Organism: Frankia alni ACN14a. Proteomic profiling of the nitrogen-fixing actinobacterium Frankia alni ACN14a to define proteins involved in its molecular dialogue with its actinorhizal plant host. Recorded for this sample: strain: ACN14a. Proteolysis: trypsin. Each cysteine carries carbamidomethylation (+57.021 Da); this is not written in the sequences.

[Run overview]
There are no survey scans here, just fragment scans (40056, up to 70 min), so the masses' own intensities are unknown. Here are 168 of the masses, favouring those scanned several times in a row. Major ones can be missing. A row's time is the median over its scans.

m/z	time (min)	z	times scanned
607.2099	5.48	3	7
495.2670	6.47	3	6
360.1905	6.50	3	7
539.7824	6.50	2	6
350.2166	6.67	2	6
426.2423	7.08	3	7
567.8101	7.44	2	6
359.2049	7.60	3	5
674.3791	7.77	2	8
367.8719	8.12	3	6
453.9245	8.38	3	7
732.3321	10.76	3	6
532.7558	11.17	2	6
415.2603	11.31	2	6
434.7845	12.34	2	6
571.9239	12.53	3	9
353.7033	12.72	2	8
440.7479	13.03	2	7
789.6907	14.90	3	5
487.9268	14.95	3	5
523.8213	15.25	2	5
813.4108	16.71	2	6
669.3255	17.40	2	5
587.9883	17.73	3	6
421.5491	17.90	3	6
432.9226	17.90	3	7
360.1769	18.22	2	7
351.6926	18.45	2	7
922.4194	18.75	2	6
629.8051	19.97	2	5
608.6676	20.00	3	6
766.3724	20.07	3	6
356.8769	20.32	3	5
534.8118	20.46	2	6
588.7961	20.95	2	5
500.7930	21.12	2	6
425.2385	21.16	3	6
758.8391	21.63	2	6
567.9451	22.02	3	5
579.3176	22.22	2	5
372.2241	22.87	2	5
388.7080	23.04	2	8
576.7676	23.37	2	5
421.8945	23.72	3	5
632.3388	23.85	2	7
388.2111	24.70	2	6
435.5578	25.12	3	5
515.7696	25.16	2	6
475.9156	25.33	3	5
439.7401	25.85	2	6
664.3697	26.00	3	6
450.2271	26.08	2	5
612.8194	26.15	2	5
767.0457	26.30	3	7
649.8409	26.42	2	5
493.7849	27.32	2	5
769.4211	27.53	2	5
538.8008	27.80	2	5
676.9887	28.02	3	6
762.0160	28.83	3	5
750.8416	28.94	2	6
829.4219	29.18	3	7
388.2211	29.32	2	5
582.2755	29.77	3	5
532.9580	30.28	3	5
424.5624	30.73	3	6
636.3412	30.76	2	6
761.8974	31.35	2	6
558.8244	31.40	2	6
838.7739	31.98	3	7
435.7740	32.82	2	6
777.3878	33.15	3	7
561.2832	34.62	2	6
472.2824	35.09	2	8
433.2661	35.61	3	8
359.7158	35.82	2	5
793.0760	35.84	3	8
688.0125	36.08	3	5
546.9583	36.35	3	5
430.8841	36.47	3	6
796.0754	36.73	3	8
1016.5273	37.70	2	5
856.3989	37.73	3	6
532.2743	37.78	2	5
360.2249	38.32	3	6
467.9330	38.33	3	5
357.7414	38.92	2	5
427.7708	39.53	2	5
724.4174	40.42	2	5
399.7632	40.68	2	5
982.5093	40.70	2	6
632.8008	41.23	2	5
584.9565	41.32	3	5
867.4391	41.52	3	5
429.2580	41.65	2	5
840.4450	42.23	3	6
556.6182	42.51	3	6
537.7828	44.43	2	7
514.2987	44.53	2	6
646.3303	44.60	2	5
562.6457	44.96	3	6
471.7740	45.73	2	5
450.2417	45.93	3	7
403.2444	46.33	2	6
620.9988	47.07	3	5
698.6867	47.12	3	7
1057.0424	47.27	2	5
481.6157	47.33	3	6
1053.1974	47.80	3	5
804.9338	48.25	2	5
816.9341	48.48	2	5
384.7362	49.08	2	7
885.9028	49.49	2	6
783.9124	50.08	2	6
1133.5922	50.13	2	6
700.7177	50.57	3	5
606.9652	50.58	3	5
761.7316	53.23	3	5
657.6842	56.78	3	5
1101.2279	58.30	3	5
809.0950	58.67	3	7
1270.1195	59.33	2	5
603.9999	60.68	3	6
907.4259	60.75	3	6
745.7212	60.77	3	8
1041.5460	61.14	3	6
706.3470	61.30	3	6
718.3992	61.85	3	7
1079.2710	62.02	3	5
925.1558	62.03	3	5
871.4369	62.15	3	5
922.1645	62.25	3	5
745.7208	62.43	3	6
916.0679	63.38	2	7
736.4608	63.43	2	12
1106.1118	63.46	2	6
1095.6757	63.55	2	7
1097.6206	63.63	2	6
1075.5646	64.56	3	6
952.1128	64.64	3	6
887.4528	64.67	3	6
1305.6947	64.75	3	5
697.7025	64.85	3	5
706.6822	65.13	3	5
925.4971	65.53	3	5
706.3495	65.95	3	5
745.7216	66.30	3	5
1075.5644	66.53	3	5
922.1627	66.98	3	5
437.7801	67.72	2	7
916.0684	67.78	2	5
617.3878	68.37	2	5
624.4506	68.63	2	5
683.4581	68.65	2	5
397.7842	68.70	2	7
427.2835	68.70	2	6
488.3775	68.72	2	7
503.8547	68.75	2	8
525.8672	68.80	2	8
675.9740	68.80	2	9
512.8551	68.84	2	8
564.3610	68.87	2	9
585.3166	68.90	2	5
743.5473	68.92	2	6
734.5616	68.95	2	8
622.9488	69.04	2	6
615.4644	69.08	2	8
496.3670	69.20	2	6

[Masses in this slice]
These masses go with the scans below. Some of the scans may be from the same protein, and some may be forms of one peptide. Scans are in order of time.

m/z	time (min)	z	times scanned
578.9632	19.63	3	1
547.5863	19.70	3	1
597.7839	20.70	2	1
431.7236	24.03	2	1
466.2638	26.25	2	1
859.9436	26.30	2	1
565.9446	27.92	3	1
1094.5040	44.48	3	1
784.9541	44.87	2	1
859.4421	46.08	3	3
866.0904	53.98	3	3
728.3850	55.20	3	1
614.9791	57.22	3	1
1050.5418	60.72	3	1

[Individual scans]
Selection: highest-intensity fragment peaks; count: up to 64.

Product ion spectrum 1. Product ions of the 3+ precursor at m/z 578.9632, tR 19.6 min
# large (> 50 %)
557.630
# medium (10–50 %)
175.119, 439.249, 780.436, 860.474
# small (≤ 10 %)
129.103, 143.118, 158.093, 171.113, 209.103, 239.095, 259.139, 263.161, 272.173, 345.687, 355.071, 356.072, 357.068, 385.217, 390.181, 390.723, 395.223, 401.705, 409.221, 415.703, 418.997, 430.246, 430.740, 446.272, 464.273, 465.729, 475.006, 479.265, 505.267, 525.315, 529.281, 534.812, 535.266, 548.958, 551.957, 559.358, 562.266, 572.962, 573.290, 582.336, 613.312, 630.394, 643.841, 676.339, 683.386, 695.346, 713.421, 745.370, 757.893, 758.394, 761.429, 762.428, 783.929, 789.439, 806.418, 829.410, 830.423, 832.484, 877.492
Call: RLDRCEQM(+15.99)AIVTAR (90%)
Source protein: 3-oxoacyl-[acyl-carrier-protein] synthase 1 (Beta-ketoacyl-ACP synthase 1) (KAS 1) (fabF, Q0RJL7)
Annotation: 158.093 (y1-17), 175.119 (y1), 385.217 (b3), 415.703 (b6^2), 446.272 (y4), 557.630 (parent-64^3), 559.358 (y5), 572.962 (parent-18^3), 573.290 (parent-17^3), 630.394 (y6), 745.370 (b12^2)

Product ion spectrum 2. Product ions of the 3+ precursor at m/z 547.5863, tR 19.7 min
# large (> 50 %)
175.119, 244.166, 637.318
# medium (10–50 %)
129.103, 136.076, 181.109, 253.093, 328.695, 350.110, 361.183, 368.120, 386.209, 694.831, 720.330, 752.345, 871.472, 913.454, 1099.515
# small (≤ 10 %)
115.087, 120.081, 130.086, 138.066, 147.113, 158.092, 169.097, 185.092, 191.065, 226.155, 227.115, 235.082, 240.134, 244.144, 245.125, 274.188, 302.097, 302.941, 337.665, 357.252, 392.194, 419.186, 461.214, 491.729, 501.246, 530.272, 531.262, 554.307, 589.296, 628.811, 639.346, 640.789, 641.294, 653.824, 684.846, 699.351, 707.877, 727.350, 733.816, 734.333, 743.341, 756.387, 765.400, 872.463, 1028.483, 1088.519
Call: HDDPAAASRPFDADR (90%)
Source protein: 3-oxoacyl-[acyl-carrier-protein] synthase 1 (Beta-ketoacyl-ACP synthase 1) (KAS 1) (fabF, Q0RJL7)
Annotation: 120.081 (Imm-F), 158.092 (y1-17), 169.097 (internal PA), 175.119 (y1), 235.082 (b2-18), 240.134 (internal PAA), 253.093 (b2), 302.097 (internal DAD), 350.110 (b3-18), 361.183 (y3), 368.120 (b3), 461.214 (b9^2), 554.307 (internal PAAASR), 628.811 (y12-17^2), 637.318 (y12^2), 640.789 (b12^2), 694.831 (y13^2), 720.330 (y6), 733.816 (b14^2), 743.341 (y14-18^2), 752.345 (y14^2), 1088.519 (y10-17)

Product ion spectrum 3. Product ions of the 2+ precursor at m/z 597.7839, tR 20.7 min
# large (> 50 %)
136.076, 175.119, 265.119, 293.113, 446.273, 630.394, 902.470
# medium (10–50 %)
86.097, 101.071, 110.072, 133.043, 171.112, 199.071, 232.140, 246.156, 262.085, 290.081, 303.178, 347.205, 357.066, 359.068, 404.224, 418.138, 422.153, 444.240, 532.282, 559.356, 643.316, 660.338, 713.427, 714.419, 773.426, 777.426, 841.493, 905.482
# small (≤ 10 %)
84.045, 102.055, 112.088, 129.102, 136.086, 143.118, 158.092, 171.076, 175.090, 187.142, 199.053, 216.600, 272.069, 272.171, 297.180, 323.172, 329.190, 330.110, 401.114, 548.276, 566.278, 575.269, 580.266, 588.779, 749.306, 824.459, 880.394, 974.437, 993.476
Compared with scan 1, this peptide measures about 540.31 Da lighter. The peaks in common include that scan's y1, y4, y5 and y6.
Call: CEQM(+15.99)AIVTAR (99%)
Source protein: 3-oxoacyl-[acyl-carrier-protein] synthase 1 (Beta-ketoacyl-ACP synthase 1) (KAS 1) (fabF, Q0RJL7)
Annotation: 84.045 (Imm-E-18), 86.097 (Imm-L/I), 101.071 (Imm-Q), 102.055 (Imm-E), 112.088 (Imm-R-17), 133.043 (a1), 158.092 (y1-17), 175.119 (y1), 246.156 (y2), 262.085 (a2), 272.069 (b2-18), 290.081 (b2), 329.190 (y3-18), 347.205 (y3), 401.114 (b3-17), 418.138 (b3), 444.240 (y8-18^2), 446.273 (y4), 559.356 (y5), 588.779 (parent-18^2), 630.394 (y6), 713.427 (y7-64), 749.306 (b6), 777.426 (y7), 841.493 (y8-64), 905.482 (y8)

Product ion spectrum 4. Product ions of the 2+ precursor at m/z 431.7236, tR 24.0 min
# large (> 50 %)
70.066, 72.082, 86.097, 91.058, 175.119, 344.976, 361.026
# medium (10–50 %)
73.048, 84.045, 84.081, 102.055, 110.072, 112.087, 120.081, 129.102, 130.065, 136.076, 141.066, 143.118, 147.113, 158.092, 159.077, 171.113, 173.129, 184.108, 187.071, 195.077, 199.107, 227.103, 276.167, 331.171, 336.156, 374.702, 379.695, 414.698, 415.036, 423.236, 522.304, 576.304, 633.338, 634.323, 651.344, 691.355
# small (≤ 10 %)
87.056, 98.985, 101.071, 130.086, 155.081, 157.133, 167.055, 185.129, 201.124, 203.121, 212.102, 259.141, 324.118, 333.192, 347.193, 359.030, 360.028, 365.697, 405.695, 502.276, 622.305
Call: NPEVFTR (99%)
Source protein: DUF445 domain-containing protein (FRAAL4400, Q0RHI4)
Annotation: 70.066 (Imm-P), 72.082 (Imm-V), 84.045 (Imm-E-18), 87.056 (a1), 102.055 (Imm-E), 112.087 (Imm-R-17), 120.081 (Imm-F), 158.092 (y1-17), 175.119 (y1), 184.108 (a2), 195.077 (b2-17), 212.102 (b2), 259.141 (y2-17), 276.167 (y2), 324.118 (b3-17), 365.697 (y6-18^2), 374.702 (y6^2), 423.236 (y3), 522.304 (y4), 633.338 (y5-18), 634.323 (y5-17), 651.344 (y5)

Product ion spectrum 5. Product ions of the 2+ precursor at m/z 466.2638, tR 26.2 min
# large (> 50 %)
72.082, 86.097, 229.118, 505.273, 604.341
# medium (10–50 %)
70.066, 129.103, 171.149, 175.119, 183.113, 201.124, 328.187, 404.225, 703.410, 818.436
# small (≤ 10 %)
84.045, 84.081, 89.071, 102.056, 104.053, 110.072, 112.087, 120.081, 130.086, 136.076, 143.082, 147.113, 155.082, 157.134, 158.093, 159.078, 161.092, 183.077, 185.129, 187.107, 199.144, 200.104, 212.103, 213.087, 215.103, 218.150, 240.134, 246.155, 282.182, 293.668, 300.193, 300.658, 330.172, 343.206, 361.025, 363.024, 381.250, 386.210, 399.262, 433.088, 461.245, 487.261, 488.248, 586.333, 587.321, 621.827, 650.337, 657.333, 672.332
Call: LDVVTGTAR (99%)
Source protein: 3-oxoacyl-[acyl-carrier-protein] synthase 1 (Beta-ketoacyl-ACP synthase 1) (KAS 1) (fabF, Q0RJL7)
Annotation: 72.082 (Imm-V), 86.097 (Imm-L/I), 112.087 (Imm-R-17), 158.093 (y1-17), 159.078 (internal TG), 171.149 (internal VV-28), 175.119 (y1), 187.107 (internal DV-28), 199.144 (internal VV), 201.124 (a2), 215.103 (internal DV), 229.118 (b2), 246.155 (y2), 293.668 (y6-18^2), 300.193 (a3), 328.187 (b3), 343.206 (y7-18^2), 386.210 (y4-18), 404.225 (y4), 487.261 (y5-18), 488.248 (y5-17), 505.273 (y5), 586.333 (y6-18), 604.341 (y6), 703.410 (y7), 818.436 (y8)

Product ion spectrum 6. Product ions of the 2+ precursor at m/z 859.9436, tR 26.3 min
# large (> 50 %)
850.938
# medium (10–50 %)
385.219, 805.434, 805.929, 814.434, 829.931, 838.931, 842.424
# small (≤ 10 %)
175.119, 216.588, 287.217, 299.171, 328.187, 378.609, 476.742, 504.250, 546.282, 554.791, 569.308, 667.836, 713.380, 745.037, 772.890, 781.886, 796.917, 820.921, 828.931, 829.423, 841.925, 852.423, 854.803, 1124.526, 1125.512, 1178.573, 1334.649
Call: RLDRCEQMAIVTAR (90%)
Source protein: 3-oxoacyl-[acyl-carrier-protein] synthase 1 (Beta-ketoacyl-ACP synthase 1) (KAS 1) (fabF, Q0RJL7)
Annotation: 175.119 (y1), 385.219 (b3), 667.836 (y11^2), 772.890 (b13^2), 781.886 (y13^2), 850.938 (parent-18^2), 1178.573 (y10), 1334.649 (y11)

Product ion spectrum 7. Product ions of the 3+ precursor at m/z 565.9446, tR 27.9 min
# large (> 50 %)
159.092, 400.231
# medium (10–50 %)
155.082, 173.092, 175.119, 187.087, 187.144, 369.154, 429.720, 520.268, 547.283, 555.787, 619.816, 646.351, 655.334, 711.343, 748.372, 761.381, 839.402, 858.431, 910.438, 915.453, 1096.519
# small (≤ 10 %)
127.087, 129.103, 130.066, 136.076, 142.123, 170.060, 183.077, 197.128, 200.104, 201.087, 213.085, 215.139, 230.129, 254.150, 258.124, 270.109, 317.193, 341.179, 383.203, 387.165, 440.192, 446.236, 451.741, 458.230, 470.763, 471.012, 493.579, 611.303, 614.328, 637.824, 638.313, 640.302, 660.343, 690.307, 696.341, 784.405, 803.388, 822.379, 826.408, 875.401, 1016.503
Call: EAWAQAGRPDVDPQR (99%)
Source protein: 3-oxoacyl-[acyl-carrier-protein] synthase 1 (Beta-ketoacyl-ACP synthase 1) (KAS 1) (fabF, Q0RJL7)
Annotation: 159.092 (Imm-W), 173.092 (a2), 175.119 (y1), 183.077 (b2-18), 200.104 (internal AQ), 201.087 (b2), 213.085 (internal PD), 230.129 (internal AW-28), 258.124 (internal AW), 369.154 (b3-18), 383.203 (y3-17), 387.165 (b3), 400.231 (y3), 440.192 (b4-18), 520.268 (y9^2), 555.787 (y10^2), 611.303 (y11-17^2), 614.328 (y5), 619.816 (y11^2), 655.334 (y12^2), 711.343 (y6-18), 748.372 (y13^2), 826.408 (y7)

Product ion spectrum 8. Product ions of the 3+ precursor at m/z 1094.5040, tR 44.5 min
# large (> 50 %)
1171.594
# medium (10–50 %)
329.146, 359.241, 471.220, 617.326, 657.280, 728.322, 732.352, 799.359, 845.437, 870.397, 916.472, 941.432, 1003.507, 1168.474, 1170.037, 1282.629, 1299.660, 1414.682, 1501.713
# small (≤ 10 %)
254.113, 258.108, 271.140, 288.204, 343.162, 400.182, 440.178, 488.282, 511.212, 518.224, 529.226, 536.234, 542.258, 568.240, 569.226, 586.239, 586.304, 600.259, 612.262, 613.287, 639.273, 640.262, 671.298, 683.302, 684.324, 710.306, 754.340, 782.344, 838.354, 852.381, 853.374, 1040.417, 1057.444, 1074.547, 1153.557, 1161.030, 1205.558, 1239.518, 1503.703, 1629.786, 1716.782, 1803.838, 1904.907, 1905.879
Call: none found
Part of the spectrum fits: AAQEADAAAAAPSSYTSSQSDQPASAIDEEALR (3+), giving 271.140 (b3), 288.204 (y2), 359.241 (y3), 400.182 (b4), 471.220 (b5), 488.282 (y4), 617.326 (y5), 657.280 (b7), 728.322 (b8), 732.352 (y6), 799.359 (b9), 845.437 (y7), 870.397 (b10), 916.472 (y8), 941.432 (b11), 1003.507 (y9), 1074.547 (y10), 1171.594 (y11), 1299.660 (y12), 1414.682 (y13), 1501.713 (y14), 1803.838 (y17)

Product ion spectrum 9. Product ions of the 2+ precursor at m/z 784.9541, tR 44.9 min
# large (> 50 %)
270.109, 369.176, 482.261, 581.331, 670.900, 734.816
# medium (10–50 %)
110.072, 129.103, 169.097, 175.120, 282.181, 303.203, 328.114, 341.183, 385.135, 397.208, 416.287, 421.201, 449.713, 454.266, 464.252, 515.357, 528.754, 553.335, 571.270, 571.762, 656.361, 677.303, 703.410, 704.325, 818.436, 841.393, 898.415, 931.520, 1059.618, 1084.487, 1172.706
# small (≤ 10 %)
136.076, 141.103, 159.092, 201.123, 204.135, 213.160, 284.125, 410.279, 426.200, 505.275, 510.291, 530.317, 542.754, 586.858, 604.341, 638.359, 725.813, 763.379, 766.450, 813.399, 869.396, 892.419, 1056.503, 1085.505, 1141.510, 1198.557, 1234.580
Against scan 5, the neutral mass is about 637.38 Da heavier. Shared peaks include scan 5's y1, y5, y6, y7 and y8.
Call: LDPAIKLDVVTGTAR (99%)
Source protein: 3-oxoacyl-[acyl-carrier-protein] synthase 1 (Beta-ketoacyl-ACP synthase 1) (KAS 1) (fabF, Q0RJL7)
Annotation: 175.120 (y1), 201.123 (a2), 282.181 (internal PAI), 284.125 (internal DPA), 397.208 (b4), 410.279 (internal PAIK), 505.275 (y5), 510.291 (b5), 530.317 (y10^2), 586.858 (y11^2), 604.341 (y6), 670.900 (y13^2), 703.410 (y7), 818.436 (y8), 931.520 (y9), 1059.618 (y10), 1172.706 (y11)

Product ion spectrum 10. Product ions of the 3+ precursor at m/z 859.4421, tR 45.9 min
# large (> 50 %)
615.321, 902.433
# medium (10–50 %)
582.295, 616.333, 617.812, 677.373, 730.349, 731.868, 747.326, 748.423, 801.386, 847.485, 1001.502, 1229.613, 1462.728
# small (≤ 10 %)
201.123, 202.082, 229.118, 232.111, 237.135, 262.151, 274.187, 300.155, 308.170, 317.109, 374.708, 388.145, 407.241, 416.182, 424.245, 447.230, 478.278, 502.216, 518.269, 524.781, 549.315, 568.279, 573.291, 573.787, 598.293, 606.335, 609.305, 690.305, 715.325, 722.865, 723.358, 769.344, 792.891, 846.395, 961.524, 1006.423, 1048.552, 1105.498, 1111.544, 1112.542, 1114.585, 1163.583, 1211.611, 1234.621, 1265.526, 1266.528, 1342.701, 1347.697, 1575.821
Call: VHAVAAGAAVNSDALDIVTADPAGQSR (99%)
Source protein: 3-oxoacyl-[acyl-carrier-protein] synthase 1 (Beta-ketoacyl-ACP synthase 1) (KAS 1) (fabF, Q0RJL7)
Annotation: 201.123 (internal VT), 202.082 (internal NS), 229.118 (internal LD), 237.135 (b2), 262.151 (y2), 300.155 (internal DAL), 308.170 (b3), 317.109 (internal NSD), 374.708 (b9^2), 388.145 (internal NSDA), 407.241 (b4), 424.245 (b10^2), 447.230 (y4), 478.278 (b5), 518.269 (y5), 524.781 (b12^2), 549.315 (b6), 573.291 (b13-18^2), 573.787 (b13-17^2), 582.295 (b13^2), 598.293 (y6-17), 606.335 (b7), 609.305 (b14-17^2), 615.321 (y6), 617.812 (b14^2), 677.373 (b8), 722.865 (b16-18^2), 723.358 (b16-17^2), 730.349 (y7), 731.868 (b16^2), 801.386 (y8), 847.485 (b10), 902.433 (y9), 961.524 (b11), 1001.502 (y10), 1048.552 (b12), 1114.585 (y11), 1163.583 (b13), 1211.611 (y12-18), 1229.613 (y12), 1234.621 (b14), 1342.701 (y13), 1347.697 (b15), 1462.728 (b16), 1575.821 (b17)

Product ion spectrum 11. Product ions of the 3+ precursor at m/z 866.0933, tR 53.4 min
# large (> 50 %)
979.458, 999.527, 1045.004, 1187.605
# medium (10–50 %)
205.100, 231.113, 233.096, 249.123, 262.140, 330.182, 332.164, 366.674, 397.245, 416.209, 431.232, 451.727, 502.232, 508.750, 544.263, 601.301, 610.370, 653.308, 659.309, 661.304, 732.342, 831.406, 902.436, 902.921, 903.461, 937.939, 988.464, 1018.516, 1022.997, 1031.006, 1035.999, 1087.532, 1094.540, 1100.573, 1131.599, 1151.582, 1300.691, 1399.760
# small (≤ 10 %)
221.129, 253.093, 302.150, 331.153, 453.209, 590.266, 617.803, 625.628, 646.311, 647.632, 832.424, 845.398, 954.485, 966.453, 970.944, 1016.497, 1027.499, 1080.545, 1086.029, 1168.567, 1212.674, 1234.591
Call: HDTVHAAVANAFGFGGHNATLVFTAA (99%)
Source protein: 3-oxoacyl-[acyl-carrier-protein] synthase 1 (Beta-ketoacyl-ACP synthase 1) (KAS 1) (fabF, Q0RJL7)
Annotation: 221.129 (internal FT-28), 231.113 (internal FT-18), 249.123 (internal FT), 253.093 (b2), 262.140 (y3), 331.153 (b6^2), 366.674 (b7^2), 416.209 (b8^2), 451.727 (b9^2), 453.209 (b4), 508.750 (b10^2), 544.263 (b11^2), 590.266 (b5), 617.803 (b12^2), 646.311 (b13^2), 661.304 (b6), 732.342 (b7), 831.406 (b8), 845.398 (b17^2), 902.436 (b9), 937.939 (b19^2), 979.458 (b20-18^2), 988.464 (b20^2), 1016.497 (b10), 1035.999 (b21-18^2), 1045.004 (b21^2), 1086.029 (b22-17^2), 1087.532 (b11), 1094.540 (b22^2), 1234.591 (b12)

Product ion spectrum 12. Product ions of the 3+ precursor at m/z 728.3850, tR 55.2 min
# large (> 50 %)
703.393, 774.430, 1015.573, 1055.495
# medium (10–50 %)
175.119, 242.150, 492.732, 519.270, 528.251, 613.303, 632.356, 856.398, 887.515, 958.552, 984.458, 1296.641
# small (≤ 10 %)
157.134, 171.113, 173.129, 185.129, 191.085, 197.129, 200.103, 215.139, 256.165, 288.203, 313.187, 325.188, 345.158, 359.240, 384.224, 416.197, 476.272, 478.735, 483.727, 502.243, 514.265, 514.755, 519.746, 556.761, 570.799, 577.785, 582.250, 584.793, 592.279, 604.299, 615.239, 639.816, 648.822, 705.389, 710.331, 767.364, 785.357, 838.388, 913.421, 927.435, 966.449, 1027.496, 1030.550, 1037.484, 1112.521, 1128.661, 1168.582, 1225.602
Call: SMTGHTLGAAGAIGAIAAICALR (99%)
Source protein: 3-oxoacyl-[acyl-carrier-protein] synthase 1 (Beta-ketoacyl-ACP synthase 1) (KAS 1) (fabF, Q0RJL7)
Annotation: 157.134 (internal AI-28), 171.113 (internal LG), 175.119 (y1), 185.129 (internal AI), 191.085 (a2), 197.129 (internal TL-18), 200.103 (internal GAA), 215.139 (internal TL), 242.150 (internal LGA), 256.165 (internal AIA), 288.203 (y2), 313.187 (internal LGAA), 345.158 (internal AIC), 359.240 (y3), 416.197 (internal AAIC), 483.727 (b11-18^2), 492.732 (b11^2), 502.243 (y4-17), 519.270 (y4), 528.251 (b12^2), 584.793 (b13^2), 604.299 (b14-18^2), 613.303 (b14^2), 632.356 (y5), 639.816 (b15-18^2), 648.822 (b15^2), 703.393 (y6), 710.331 (b7-18), 774.430 (y7), 785.357 (b8), 838.388 (b9-18), 856.398 (b9), 887.515 (y8), 927.435 (b10), 958.552 (y9), 966.449 (b11-18), 984.458 (b11), 1015.573 (y10), 1027.496 (a12), 1037.484 (b12-18), 1055.495 (b12), 1128.661 (y11), 1168.582 (b13), 1225.602 (b14), 1296.641 (b15)

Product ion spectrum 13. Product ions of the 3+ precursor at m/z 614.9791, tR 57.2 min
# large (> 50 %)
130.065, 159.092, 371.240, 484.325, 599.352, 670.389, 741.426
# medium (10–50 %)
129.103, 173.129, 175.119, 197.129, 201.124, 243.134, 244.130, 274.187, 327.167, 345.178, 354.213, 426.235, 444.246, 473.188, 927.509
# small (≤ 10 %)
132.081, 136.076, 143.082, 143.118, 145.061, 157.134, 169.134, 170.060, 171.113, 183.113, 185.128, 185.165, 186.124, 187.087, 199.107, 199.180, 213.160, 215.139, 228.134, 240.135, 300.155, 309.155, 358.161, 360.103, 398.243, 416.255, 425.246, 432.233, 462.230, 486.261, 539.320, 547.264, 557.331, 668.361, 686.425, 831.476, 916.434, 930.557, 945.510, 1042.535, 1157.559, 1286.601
Call: SGVTVLEDDWAADLPVR (99%)
Source protein: 3-oxoacyl-[acyl-carrier-protein] synthase 1 (Beta-ketoacyl-ACP synthase 1) (KAS 1) (fabF, Q0RJL7)
Annotation: 143.082 (internal AA), 145.061 (b2), 159.092 (Imm-W), 169.134 (internal PV-28), 173.129 (internal VT-28), 175.119 (y1), 183.113 (internal VT-18), 185.165 (internal VL-28), 186.124 (y3^2), 197.129 (internal PV), 201.124 (internal VT), 213.160 (internal VL), 215.139 (internal LE-28), 243.134 (internal LE), 244.130 (b3), 274.187 (y2), 300.155 (internal ADL), 327.167 (b4-18), 345.178 (b4), 354.213 (y3-17), 358.161 (internal LED), 360.103 (internal EDD), 371.240 (y3), 426.235 (b5-18), 444.246 (b5), 473.188 (internal LEDD), 484.325 (y4), 539.320 (b6-18), 557.331 (b6), 599.352 (y5), 668.361 (b7-18), 670.389 (y6), 741.426 (y7), 916.434 (b9), 927.509 (y8), 1042.535 (y9), 1157.559 (y10), 1286.601 (y11)

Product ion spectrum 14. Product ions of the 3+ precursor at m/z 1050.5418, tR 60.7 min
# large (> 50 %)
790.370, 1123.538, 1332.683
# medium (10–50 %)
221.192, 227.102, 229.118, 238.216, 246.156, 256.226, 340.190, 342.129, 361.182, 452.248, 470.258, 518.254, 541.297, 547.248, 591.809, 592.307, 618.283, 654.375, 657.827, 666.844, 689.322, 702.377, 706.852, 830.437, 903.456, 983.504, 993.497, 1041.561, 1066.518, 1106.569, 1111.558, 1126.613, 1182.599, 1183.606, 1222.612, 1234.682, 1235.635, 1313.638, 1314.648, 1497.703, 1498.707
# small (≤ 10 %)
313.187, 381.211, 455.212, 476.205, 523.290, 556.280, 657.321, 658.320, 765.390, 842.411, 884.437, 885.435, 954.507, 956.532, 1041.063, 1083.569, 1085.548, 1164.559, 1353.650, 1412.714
Call: unidentified

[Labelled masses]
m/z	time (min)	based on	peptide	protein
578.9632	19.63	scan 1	RLDRCEQM(+15.99)AIVTAR	fabF
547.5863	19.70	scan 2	HDDPAAASRPFDADR	fabF
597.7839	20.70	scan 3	CEQM(+15.99)AIVTAR	fabF
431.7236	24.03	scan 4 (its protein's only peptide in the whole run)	NPEVFTR	DUF445 domain-containing protein (Q0RHI4) (rests on one peptide)
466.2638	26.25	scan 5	LDVVTGTAR	fabF
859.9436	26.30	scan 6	RLDRCEQMAIVTAR	fabF
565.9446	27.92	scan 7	EAWAQAGRPDVDPQR	fabF
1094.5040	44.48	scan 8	no label	-
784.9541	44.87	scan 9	LDPAIKLDVVTGTAR	fabF
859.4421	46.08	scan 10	VHAVAAGAAVNSDALDIVTADPAGQSR	fabF
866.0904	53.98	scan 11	HDTVHAAVANAFGFGGHNATLVFTAA	fabF
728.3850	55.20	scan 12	SMTGHTLGAAGAIGAIAAICALR	fabF
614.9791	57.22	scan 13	SGVTVLEDDWAADLPVR	fabF
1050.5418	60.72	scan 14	no label	-

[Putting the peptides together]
- Scans 1, 2, 3, 5, 6, 7, 9, 10, 11, 12 and 13: 10 peptides of 3-oxoacyl-[acyl-carrier-protein] synthase 1 (Beta-ketoacyl-ACP synthase 1) (KAS 1) (fabF, Q0RJL7). These scans cover residues 20-36, 56-84, 197-211, 238-264, 316-338 and 351-391 of its 391 residues.